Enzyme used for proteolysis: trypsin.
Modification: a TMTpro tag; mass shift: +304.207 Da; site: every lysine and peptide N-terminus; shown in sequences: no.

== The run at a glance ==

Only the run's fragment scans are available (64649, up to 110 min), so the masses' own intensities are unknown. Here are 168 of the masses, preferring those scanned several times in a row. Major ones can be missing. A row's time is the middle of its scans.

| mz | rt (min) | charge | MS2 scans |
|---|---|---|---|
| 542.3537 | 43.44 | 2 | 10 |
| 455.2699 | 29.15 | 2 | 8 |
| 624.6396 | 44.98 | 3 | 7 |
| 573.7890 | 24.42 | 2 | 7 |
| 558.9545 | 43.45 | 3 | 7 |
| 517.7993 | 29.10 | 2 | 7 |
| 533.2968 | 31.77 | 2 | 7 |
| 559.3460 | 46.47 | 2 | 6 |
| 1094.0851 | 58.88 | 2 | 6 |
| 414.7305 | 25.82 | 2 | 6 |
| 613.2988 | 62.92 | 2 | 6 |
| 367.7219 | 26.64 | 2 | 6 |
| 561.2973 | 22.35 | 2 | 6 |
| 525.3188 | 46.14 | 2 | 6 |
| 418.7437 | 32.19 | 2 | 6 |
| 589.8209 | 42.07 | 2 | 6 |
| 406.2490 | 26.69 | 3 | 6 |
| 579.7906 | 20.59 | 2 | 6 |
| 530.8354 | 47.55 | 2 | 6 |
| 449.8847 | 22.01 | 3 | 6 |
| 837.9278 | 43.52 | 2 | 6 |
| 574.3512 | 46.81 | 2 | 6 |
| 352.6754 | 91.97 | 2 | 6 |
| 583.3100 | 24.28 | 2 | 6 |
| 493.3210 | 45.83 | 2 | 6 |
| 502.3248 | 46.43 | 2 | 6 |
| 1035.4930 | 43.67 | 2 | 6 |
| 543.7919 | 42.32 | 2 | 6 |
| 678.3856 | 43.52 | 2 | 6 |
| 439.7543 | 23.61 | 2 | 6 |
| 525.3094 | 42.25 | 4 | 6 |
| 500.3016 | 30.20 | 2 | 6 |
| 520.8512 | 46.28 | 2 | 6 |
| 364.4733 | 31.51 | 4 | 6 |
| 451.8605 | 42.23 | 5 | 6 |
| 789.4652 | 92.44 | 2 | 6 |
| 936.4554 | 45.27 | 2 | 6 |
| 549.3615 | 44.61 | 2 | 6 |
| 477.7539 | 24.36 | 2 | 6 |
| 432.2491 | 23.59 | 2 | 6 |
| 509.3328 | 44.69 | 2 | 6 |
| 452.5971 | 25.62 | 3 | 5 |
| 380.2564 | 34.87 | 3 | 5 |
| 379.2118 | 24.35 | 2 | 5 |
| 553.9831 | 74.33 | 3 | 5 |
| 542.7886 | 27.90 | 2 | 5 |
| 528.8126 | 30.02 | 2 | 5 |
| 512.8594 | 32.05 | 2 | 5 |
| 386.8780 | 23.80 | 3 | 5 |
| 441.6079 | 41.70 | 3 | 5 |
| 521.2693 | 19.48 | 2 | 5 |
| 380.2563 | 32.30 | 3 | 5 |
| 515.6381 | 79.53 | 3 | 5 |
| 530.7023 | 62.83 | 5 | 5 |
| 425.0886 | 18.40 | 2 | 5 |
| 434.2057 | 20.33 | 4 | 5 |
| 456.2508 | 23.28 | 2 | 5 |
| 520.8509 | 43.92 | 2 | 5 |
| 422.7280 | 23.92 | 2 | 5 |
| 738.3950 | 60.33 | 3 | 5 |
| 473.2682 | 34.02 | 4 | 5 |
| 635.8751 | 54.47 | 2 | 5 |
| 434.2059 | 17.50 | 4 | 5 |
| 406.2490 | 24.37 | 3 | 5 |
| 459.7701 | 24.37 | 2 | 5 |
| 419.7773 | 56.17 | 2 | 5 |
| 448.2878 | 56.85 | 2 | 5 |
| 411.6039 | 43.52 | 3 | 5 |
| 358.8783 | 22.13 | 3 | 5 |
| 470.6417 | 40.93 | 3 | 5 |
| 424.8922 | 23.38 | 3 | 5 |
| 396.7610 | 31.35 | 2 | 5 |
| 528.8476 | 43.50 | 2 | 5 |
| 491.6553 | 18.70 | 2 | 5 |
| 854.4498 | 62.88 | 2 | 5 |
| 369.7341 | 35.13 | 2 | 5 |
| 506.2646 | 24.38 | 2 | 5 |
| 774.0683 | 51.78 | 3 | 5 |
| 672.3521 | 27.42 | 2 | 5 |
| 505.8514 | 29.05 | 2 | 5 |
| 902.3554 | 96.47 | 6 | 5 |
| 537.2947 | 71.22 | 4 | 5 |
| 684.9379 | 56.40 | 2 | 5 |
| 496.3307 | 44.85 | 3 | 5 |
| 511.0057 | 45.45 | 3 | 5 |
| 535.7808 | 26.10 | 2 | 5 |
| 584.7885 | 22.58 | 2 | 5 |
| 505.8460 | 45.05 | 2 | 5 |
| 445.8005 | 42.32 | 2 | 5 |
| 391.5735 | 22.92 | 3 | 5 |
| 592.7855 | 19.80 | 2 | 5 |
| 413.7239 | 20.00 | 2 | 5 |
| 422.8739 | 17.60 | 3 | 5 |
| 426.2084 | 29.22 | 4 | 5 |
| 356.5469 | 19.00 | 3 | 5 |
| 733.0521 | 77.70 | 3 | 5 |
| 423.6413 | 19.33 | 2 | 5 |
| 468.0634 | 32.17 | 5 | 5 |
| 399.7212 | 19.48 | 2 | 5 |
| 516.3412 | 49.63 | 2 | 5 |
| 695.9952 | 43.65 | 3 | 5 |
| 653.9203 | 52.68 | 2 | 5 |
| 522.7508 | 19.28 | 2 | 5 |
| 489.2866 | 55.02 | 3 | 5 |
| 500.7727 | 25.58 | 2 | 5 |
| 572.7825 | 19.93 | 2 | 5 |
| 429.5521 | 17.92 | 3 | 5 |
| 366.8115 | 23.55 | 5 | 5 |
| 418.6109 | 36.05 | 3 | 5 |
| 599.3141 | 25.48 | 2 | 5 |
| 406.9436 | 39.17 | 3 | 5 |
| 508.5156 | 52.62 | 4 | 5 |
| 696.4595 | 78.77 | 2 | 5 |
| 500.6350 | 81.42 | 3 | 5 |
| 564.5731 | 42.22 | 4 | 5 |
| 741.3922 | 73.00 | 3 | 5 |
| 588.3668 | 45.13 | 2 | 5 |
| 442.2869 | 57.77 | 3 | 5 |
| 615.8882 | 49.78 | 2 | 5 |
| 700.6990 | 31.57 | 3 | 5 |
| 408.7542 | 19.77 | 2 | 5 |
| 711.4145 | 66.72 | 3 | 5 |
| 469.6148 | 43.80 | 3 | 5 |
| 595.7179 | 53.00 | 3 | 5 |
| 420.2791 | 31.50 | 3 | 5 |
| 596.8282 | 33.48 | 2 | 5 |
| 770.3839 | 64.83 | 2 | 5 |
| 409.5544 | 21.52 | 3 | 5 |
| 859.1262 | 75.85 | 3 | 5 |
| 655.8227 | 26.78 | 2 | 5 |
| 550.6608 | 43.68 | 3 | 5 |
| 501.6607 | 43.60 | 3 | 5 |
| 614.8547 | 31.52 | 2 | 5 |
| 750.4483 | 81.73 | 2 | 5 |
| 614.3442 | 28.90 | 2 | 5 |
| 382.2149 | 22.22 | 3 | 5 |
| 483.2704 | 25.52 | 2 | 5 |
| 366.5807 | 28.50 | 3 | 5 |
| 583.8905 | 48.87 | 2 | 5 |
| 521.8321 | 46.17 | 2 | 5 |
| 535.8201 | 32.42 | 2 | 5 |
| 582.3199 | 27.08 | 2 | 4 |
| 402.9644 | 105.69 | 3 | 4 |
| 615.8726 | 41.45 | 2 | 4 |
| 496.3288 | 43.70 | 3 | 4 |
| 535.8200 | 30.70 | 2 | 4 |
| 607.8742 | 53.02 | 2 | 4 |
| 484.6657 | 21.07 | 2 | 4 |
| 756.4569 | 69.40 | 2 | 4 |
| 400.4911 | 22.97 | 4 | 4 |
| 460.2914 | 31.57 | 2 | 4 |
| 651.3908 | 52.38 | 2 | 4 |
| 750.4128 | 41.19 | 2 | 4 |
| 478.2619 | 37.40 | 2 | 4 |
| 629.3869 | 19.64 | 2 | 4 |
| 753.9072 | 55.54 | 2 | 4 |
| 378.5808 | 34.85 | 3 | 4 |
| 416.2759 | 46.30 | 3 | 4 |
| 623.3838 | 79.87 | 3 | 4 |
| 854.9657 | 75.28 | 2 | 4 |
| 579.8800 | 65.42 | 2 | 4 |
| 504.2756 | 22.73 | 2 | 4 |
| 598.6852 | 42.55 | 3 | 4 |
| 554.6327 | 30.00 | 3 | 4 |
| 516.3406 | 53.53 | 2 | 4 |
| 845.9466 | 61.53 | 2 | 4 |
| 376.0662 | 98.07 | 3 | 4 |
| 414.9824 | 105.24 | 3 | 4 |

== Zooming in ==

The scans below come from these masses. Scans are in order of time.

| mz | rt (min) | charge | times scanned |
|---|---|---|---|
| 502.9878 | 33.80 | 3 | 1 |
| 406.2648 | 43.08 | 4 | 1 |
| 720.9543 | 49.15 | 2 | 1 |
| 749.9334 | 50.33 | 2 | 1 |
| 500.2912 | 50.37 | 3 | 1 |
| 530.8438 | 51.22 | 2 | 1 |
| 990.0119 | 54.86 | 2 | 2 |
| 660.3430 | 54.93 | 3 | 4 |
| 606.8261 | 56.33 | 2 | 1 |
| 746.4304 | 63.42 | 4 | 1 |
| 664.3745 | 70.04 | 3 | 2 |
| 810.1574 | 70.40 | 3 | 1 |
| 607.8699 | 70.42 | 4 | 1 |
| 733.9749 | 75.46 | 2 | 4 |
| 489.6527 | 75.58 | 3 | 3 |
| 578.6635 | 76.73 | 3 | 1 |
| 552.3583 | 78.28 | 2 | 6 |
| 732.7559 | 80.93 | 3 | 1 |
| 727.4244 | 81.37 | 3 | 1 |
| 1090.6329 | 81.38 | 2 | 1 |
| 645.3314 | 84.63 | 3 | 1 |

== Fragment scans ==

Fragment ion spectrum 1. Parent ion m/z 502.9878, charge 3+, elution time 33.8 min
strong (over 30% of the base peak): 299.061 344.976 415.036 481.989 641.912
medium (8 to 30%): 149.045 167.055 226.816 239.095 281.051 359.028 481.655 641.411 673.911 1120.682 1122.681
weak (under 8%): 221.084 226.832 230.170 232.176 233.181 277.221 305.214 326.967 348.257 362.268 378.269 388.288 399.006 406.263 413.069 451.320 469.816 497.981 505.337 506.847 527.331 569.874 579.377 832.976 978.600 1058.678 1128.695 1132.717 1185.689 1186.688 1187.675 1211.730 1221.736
Interpretation: unidentified

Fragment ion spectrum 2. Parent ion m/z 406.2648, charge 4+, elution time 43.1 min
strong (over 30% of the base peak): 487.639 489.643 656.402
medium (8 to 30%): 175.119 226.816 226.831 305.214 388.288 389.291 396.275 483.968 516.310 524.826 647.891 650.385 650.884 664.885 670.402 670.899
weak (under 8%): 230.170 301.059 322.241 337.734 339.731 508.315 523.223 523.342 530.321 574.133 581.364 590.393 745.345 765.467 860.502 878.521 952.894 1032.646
Interpretation: RLQELAKR
Estimated confidence: high, 90%
Peak identities:
175.12,y1
305.21,cleaved tag
339.73,y3^2
396.28,y4^2
508.32,b6^2
516.31,y6-NH3^2
524.83,y6^2
581.36,y7^2
590.39,y2-NH3

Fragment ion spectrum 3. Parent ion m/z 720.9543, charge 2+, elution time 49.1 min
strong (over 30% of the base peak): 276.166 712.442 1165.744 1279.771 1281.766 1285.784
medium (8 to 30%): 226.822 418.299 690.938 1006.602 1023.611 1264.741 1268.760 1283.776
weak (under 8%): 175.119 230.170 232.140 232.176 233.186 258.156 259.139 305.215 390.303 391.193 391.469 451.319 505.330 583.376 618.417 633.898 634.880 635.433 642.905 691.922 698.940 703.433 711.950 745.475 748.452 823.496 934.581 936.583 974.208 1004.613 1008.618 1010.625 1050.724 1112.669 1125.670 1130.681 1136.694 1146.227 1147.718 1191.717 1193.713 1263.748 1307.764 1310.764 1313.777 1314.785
Interpretation: ISIKDTR
Estimated confidence: very high, 99%
Peak identities:
175.12,y1
258.16,y2-H2O
259.14,y2-NH3
276.17,y2
305.22,cleaved tag
390.30,a1
391.19,y3
418.30,b1
505.33,b2
583.38,b5^2
618.42,b3
633.90,b6^2
711.95,precursor-H2O^2
712.44,precursor-NH3^2
748.45,SIKD internal
823.50,y4
936.58,y5
1023.61,y6
1050.72,b4
1165.74,b5

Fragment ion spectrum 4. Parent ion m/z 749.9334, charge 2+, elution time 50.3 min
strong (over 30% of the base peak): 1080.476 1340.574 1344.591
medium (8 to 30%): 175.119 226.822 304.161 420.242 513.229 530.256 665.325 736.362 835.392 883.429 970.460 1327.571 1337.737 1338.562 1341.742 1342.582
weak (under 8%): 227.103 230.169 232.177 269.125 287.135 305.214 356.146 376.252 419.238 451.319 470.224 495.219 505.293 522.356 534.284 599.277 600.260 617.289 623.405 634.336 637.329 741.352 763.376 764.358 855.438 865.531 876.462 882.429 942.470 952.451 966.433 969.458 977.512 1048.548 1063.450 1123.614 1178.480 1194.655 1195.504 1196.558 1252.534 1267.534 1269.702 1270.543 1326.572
Interpretation: AEEELTAK
Estimated confidence: high, 90%
Peak identities:
305.21,cleaved tag
376.25,b1
451.32,y1
505.29,b2
522.36,y2
623.41,y3
634.34,b3
763.38,b4
865.53,y5
876.46,b5
977.51,b6
1048.55,b7
1123.61,y7
Another precursor seems to contribute: DNMAFSPEER (2+, m/z 750.36): y1 175.12, y2 304.16, y4 530.26, b2 534.28, y5 617.29, b3 665.33, b4 736.36, y6 764.36, y7 835.39, b5 883.43, y8 966.43, b6 970.46, y9 1080.48, b8 1196.56

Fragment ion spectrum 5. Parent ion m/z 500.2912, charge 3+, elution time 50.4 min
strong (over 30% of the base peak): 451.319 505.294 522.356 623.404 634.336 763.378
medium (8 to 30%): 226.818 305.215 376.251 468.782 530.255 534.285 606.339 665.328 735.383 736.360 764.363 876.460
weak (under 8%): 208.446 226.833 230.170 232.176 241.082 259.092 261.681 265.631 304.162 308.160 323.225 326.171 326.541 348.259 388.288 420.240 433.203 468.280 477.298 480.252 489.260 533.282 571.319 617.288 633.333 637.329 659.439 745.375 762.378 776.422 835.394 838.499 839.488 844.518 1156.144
Same neutral mass as scan 4, at another charge and at about the same time. Shared peaks include that scan's b1, b2, b3, b4, b5, y1, y2 and y3.
Interpretation: AEEELTAK
Estimated confidence: very high, 99%
Peak identities:
241.08,EE-H2O internal
259.09,EE internal
261.68,y2^2
305.22,cleaved tag
348.26,a1
376.25,b1
451.32,y1
477.30,a2
505.29,b2
522.36,y2
606.34,a3
623.40,y3
634.34,b3
735.38,a4
763.38,b4
876.46,b5

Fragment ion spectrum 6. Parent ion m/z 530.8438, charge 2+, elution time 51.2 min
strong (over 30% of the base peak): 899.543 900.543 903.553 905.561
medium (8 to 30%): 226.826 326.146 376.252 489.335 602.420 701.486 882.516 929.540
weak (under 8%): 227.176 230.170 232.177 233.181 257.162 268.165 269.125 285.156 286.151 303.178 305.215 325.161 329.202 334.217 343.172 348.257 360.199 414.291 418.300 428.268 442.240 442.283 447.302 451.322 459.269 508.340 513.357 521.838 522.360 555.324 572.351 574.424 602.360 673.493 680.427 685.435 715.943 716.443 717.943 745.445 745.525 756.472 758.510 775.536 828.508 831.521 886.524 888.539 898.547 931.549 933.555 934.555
Interpretation: ALIVGQR
Estimated confidence: very high, 99%
Peak identities:
285.16,VGQ internal
286.15,y2-NH3
303.18,y2
305.22,cleaved tag
343.17,y3-NH3
348.26,a1
360.20,y3
376.25,b1
442.24,y4-NH3
459.27,y4
489.34,b2
521.84,precursor-H2O^2
555.32,y5-NH3
572.35,y5
574.42,a3
602.42,b3
673.49,a4
685.44,y6
701.49,b4
758.51,b5

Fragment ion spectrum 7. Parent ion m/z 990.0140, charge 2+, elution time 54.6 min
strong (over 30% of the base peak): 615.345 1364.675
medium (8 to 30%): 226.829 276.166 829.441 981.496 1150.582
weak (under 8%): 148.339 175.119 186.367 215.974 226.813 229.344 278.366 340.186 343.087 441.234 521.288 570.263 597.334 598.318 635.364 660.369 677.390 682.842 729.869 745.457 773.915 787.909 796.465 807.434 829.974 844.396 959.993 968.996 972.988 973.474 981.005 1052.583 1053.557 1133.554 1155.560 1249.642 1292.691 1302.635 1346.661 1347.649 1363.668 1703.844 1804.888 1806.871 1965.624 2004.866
Interpretation: SERFPNDVDPIETR
Estimated confidence: very high, 99%
Peak identities:
175.12,y1
276.17,y2
340.19,PIE internal
441.23,PIET internal
521.29,b2
597.33,y5-H2O
598.32,y5-NH3
615.35,y5
677.39,b3
682.84,b9^2
729.87,y12^2
787.91,b11^2
807.43,b4-NH3
829.44,y7
981.01,precursor-H2O^2
981.50,precursor-NH3^2
1133.55,b7-NH3
1150.58,b7
1155.56,y10
1249.64,b8
1302.64,y11
1346.66,b9-H2O
1347.65,b9-NH3
1364.68,b9
1703.84,b12
1804.89,b13

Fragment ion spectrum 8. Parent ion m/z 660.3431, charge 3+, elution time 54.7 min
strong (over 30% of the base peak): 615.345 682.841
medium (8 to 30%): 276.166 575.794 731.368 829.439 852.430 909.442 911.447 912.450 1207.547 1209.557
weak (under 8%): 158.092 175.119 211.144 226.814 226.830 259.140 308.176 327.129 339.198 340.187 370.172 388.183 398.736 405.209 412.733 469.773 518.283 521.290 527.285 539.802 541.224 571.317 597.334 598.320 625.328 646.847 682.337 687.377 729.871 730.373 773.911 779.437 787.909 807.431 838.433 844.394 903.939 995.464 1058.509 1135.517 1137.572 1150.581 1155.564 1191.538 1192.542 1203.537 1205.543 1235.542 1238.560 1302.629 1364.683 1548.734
Same neutral mass as scan 7, at another charge and at about the same time. Shared peaks include that scan's b11^2, y1, y2, y5, y7, y10, y11 and y12^2.
Interpretation: SERFPNDVDPIETR
Estimated confidence: very high, 99%
Peak identities:
158.09,y1-NH3
175.12,y1
211.14,PI internal
259.14,y2-NH3
276.17,y2
308.18,y5^2
327.13,PND internal
339.20,b3^2
340.19,PIE internal
388.18,y3-NH3
405.21,y3
412.73,b4^2
518.28,b6^2
521.29,b2
541.22,PNDVD internal
575.79,b7^2
597.33,y5-H2O
598.32,y5-NH3
615.35,y5
625.33,b8^2
682.84,b9^2
729.87,y12^2
730.37,y6
731.37,b10^2
787.91,b11^2
807.43,b4-NH3
829.44,y7
852.43,b12^2
1058.51,y9
1150.58,b7
1155.56,y10
1302.63,y11
1364.68,b9

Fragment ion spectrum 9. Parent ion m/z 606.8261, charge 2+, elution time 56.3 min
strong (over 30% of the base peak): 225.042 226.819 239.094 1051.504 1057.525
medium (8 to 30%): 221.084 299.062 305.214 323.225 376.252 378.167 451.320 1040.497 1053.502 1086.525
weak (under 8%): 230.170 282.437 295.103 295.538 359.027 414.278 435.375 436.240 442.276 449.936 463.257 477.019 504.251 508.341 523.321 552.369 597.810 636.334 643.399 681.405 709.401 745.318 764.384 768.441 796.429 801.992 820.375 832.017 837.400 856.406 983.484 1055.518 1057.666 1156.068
Interpretation: AFWSQNR
Estimated confidence: low, 40%
Peak identities:
305.21,cleaved tag
376.25,b1
504.25,y4
523.32,b2
681.41,a3
709.40,b3
768.44,a4
796.43,b4
820.38,y6-NH3
837.40,y6

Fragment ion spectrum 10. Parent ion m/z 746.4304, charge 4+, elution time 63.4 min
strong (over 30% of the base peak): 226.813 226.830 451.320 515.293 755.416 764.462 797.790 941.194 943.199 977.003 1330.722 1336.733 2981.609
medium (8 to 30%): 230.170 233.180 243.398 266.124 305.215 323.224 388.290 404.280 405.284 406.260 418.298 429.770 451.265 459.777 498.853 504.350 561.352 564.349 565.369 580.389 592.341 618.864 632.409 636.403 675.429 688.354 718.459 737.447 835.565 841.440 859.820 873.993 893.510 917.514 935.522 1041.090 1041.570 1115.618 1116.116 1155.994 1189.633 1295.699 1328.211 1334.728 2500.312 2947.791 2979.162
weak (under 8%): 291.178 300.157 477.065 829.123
Interpretation: TWPKDSADANEYLKK
Estimated confidence: very high, 99%
Peak identities:
305.22,cleaved tag
406.26,b1
451.32,y1
498.85,y3^2
561.35,b4^2
564.35,a2
580.39,y4^2
592.34,b2
618.86,b5^2
636.40,y5-NH3^2
737.45,y7^2
755.42,b8^2
797.79,y13^3
859.82,y14^3
873.99,y10^2

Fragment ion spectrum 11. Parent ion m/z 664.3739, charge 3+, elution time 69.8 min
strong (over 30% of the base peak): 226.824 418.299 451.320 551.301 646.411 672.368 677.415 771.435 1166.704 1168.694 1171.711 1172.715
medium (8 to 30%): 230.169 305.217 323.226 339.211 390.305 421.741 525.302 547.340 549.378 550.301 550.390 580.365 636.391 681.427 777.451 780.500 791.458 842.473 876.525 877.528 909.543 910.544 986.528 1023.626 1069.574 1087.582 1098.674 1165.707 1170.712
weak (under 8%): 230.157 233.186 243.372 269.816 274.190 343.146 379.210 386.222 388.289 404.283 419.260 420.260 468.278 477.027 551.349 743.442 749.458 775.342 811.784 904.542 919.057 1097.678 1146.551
Interpretation: YGFVASGTLNPQ(+0.98)K
Estimated confidence: very high, 99%
Peak identities:
305.22,cleaved tag
339.21,y3^2
451.32,y1
468.28,b1
525.30,b2
580.37,y2
672.37,b3
677.42,y3
743.44,a4
771.44,b4
791.46,y4
842.47,b5
904.54,y5
986.53,b7
1069.57,b8-H2O
1087.58,b8

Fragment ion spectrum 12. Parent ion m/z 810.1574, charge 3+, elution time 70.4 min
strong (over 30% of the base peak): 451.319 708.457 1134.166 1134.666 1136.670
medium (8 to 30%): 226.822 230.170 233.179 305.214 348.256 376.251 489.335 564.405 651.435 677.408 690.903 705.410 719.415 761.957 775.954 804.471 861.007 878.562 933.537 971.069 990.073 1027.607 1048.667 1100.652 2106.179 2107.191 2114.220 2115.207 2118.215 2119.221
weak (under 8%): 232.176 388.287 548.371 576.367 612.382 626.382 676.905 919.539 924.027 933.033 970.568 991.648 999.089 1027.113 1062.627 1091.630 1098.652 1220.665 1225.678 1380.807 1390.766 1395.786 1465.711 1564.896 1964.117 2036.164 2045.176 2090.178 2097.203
Interpretation: ALSENKEGLGLGSLK
Estimated confidence: very high, 99%
Peak identities:
305.21,cleaved tag
348.26,a1
376.25,b1
451.32,y1
489.34,b2
548.37,a3
564.41,y2
576.37,b3
626.38,b6^2
651.44,y3
690.90,b7^2
705.41,b4
708.46,y4
719.42,b8^2
775.95,b9^2
804.47,b10^2
861.01,b11^2
878.56,y6
924.03,b13-H2O^2
933.03,b13^2
933.54,b13^2 13C
970.57,y13^2
971.07,y13^2 13C
991.65,y7
1027.11,y14^2
1027.61,y14^2 13C
1048.67,y8
1380.81,b7

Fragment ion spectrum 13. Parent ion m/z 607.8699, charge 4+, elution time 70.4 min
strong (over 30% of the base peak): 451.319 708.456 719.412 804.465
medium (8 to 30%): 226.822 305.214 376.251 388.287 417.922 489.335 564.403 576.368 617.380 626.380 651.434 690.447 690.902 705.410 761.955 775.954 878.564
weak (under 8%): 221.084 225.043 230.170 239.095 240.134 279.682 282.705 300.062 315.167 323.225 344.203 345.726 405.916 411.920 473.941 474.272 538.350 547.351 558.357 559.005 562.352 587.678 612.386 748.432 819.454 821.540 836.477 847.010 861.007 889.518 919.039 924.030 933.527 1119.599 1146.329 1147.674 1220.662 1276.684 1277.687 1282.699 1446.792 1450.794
Same neutral mass as scan 12, at another charge and at about the same time. Shared peaks include scan 12's b9^2, b10^2, b11^2, y1, y2, y3, y4 and y6.
Interpretation: ALSENKEGLGLGSLK
Estimated confidence: very high, 99%
Peak identities:
282.71,y2^2
305.21,cleaved tag
315.17,GLGS internal
345.73,y4-H2O^2
376.25,b1
451.32,y1
489.34,b2
547.35,NK internal
558.36,b3-H2O
562.35,KE internal
564.40,y2
576.37,b3
617.38,b6-H2O^2
626.38,b6^2
651.43,y3
690.45,y4-H2O
690.90,b7^2
705.41,b4
708.46,y4
719.41,b8^2
775.95,b9^2
804.47,b10^2
819.45,b5
821.54,y5
861.01,b11^2
878.56,y6
889.52,b12^2
924.03,b13-H2O^2

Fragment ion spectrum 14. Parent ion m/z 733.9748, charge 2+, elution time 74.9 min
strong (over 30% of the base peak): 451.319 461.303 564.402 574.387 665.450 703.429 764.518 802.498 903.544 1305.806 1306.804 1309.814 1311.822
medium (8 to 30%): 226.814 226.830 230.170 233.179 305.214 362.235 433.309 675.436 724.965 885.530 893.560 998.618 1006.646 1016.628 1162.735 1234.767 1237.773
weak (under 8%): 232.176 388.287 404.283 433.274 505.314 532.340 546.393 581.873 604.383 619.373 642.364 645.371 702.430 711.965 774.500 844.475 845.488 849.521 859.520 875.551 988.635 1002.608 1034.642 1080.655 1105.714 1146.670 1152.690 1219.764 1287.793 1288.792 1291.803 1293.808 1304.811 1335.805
Interpretation: GVLEVTLK
Estimated confidence: very high, 99%
Peak identities:
305.21,cleaved tag
362.24,b1
433.31,a2
451.32,y1
461.30,b2
546.39,a3
564.40,y2
574.39,b3
665.45,y3
675.44,a4
703.43,b4
724.97,precursor-H2O^2
764.52,y4
774.50,a5
802.50,b5
875.55,y5-H2O
885.53,b6-H2O
893.56,y5
903.54,b6
988.64,y6-H2O
998.62,b7-H2O
1006.65,y6
1016.63,b7
1105.71,y7

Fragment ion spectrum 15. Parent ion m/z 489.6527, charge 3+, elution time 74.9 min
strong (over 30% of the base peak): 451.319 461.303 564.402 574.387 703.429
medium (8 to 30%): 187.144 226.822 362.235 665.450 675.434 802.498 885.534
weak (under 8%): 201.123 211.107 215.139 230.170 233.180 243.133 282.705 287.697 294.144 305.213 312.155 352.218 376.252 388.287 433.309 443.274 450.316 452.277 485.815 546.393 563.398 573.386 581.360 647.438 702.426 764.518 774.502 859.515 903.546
The same neutral mass as scan 14, at another charge and at about the same time. Shared peaks include that scan's b3, b4, b5, b6, y1, y2, y3 and y4.
Interpretation: GVLEVTLK
Estimated confidence: very high, 99%
Peak identities:
187.14,TL-CO internal
201.12,VT internal
215.14,TL internal
243.13,LE internal
282.71,y2^2
305.21,cleaved tag
362.24,b1
433.31,a2
451.32,y1
461.30,b2
546.39,a3
564.40,y2
574.39,b3
647.44,y3-H2O
665.45,y3
675.43,a4
703.43,b4
764.52,y4
774.50,a5
802.50,b5
885.53,b6-H2O
903.55,b6

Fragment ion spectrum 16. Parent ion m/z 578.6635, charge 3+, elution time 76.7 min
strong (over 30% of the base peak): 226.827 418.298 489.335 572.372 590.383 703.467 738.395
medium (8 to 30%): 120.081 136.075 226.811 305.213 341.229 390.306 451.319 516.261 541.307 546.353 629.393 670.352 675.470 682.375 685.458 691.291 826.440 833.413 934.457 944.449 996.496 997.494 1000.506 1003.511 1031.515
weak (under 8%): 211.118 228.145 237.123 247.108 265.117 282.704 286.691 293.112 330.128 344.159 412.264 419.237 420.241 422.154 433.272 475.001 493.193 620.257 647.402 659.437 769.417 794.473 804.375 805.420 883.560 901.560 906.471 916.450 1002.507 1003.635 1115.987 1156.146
Interpretation: unassigned

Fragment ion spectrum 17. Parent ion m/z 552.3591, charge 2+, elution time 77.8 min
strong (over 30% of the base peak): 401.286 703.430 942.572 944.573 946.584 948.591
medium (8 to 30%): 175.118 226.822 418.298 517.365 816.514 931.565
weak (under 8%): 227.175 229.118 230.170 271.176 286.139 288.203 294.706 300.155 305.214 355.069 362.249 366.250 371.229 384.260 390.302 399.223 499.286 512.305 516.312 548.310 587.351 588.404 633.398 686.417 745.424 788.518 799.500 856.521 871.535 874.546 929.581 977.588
Interpretation: LVADLIR
Estimated confidence: very high, 99%
Peak identities:
175.12,y1
227.18,LI internal
229.12,DL internal
271.18,y2-NH3
286.14,VAD internal
288.20,y2
300.16,ADL internal
305.21,cleaved tag
384.26,y3-NH3
390.30,a1
399.22,VADL internal
401.29,y3
418.30,b1
499.29,y4-NH3
516.31,y4
517.37,b2
587.35,y5
588.40,b3
686.42,y6
703.43,b4
788.52,a5
816.51,b5

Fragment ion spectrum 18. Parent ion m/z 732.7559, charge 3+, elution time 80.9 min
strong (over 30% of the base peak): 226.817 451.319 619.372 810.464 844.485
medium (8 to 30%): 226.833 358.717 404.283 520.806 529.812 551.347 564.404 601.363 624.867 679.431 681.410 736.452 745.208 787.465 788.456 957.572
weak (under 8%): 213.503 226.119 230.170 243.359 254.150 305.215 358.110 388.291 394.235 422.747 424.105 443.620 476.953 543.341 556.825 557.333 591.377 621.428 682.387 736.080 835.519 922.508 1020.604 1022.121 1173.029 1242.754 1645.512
Interpretation: VAGSPAGITALQM(+15.99)DIK
Estimated confidence: very high, 99%
Peak identities:
226.12,PAG internal
305.22,cleaved tag
404.28,b1
451.32,y1
564.40,y2
591.38,a4
601.36,b4-H2O
619.37,b4
679.43,y3
787.47,b6
844.49,b7
957.57,b8

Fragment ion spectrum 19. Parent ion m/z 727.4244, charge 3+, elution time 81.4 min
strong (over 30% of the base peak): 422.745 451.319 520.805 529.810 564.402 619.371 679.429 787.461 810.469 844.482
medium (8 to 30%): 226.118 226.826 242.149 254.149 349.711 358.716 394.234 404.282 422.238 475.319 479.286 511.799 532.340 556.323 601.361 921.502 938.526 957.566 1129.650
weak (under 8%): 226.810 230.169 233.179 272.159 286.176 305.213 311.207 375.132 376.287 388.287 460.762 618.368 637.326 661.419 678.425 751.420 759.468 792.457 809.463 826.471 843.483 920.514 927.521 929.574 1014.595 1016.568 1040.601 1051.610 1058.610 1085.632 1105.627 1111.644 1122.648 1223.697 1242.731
Against scan 18, this peptide measures about 15.99 Da lighter. Shared peaks include scan 18's b1, b4, b6, b7, b8, y1, y2 and y3.
Interpretation: VAGSPAGITALQMDIK
Estimated confidence: very high, 99%
Peak identities:
226.12,PAG internal
242.15,LQ internal
254.15,GIT-H2O internal
272.16,GIT internal
286.18,ITA internal
305.21,cleaved tag
375.13,QMD internal
376.29,a1
404.28,b1
451.32,y1
460.76,y5-H2O^2
475.32,b2
532.34,b3
564.40,y2
601.36,b4-H2O
619.37,b4
661.42,y3-H2O
679.43,y3
759.47,a6
787.46,b6
792.46,y4-H2O
810.47,y4
826.47,b7-H2O
844.48,b7
920.51,y5-H2O
921.50,y5-NH3
929.57,a8
938.53,y5
957.57,b8
1040.60,b9-H2O
1051.61,y6
1058.61,b9
1105.63,y7-NH3
1111.64,b10-H2O
1122.65,y7
1129.65,b10
1223.70,y8
1242.73,b11

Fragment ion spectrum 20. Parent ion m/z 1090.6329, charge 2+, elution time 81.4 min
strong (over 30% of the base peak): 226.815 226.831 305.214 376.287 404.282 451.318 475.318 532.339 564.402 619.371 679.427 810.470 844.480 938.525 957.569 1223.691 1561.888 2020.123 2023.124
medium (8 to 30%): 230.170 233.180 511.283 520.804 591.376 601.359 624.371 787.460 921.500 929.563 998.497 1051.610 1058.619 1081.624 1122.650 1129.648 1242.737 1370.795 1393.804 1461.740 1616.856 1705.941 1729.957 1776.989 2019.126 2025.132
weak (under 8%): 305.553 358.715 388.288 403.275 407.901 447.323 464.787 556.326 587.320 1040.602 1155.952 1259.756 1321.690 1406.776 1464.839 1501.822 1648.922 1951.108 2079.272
Same neutral mass as scan 19, at another charge and at about the same time. Recurring here: that scan's y1, y2, y3, y4, y5, y6, y7 and y8.
Interpretation: VAGSPAGITALQMDIK
Estimated confidence: very high, 99%
Peak identities:
305.21,cleaved tag
376.29,a1
404.28,b1
447.32,a2
451.32,y1
475.32,b2
511.28,PAGITA internal
532.34,b3
564.40,y2
591.38,a4
601.36,b4-H2O
619.37,b4
679.43,y3
787.46,b6
810.47,y4
844.48,b7
921.50,y5-NH3
938.53,y5
957.57,b8
1040.60,b9-H2O
1051.61,y6
1058.62,b9
1081.62,precursor-H2O^2
1122.65,y7
1129.65,b10
1223.69,y8
1242.74,b11
1370.80,b12
1393.80,y10
1464.84,y11
1501.82,b13
1561.89,y12
1616.86,b14
1648.92,y13
1705.94,y14
1729.96,b15
1776.99,y15

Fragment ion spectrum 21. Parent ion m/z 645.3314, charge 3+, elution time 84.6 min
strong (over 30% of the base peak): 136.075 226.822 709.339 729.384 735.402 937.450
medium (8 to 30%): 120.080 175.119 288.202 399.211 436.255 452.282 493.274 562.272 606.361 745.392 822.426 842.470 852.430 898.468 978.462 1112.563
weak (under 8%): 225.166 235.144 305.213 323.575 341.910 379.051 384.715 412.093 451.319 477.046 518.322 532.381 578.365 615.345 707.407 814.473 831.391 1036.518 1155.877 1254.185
Interpretation: MGLEYVDIFYSHR
Estimated confidence: very high, 99%
Peak identities:
120.08,imm. F
136.08,imm. Y
175.12,y1
305.21,cleaved tag
399.21,y3
436.26,b1
493.27,b2
562.27,y4
578.37,a3
606.36,b3
707.41,a4
709.34,y5
735.40,b4
822.43,y6
898.47,b5
937.45,y7
1036.52,y8
1112.56,b7

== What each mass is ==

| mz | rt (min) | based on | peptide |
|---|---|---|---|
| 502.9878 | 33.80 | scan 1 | unlabelled |
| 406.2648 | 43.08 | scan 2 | RLQELAKR |
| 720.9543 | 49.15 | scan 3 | ISIKDTR |
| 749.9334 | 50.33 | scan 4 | AEEELTAK |
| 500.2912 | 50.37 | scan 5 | AEEELTAK |
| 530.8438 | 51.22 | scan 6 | ALIVGQR |
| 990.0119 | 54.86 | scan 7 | SERFPNDVDPIETR |
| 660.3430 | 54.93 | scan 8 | SERFPNDVDPIETR |
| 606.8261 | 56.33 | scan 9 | AFWSQNR (only a guess) |
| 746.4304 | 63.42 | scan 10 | TWPKDSADANEYLKK |
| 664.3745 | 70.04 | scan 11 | YGFVASGTLNPQ(+0.98)K |
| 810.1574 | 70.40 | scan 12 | ALSENKEGLGLGSLK |
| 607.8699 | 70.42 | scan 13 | ALSENKEGLGLGSLK |
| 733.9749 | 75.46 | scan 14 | GVLEVTLK |
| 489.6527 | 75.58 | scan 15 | GVLEVTLK |
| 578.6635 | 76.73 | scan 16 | unlabelled |
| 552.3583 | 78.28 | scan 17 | LVADLIR |
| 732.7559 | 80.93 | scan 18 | VAGSPAGITALQM(+15.99)DIK |
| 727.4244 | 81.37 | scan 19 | VAGSPAGITALQMDIK |
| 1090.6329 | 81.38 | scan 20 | VAGSPAGITALQMDIK |
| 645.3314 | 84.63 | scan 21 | MGLEYVDIFYSHR |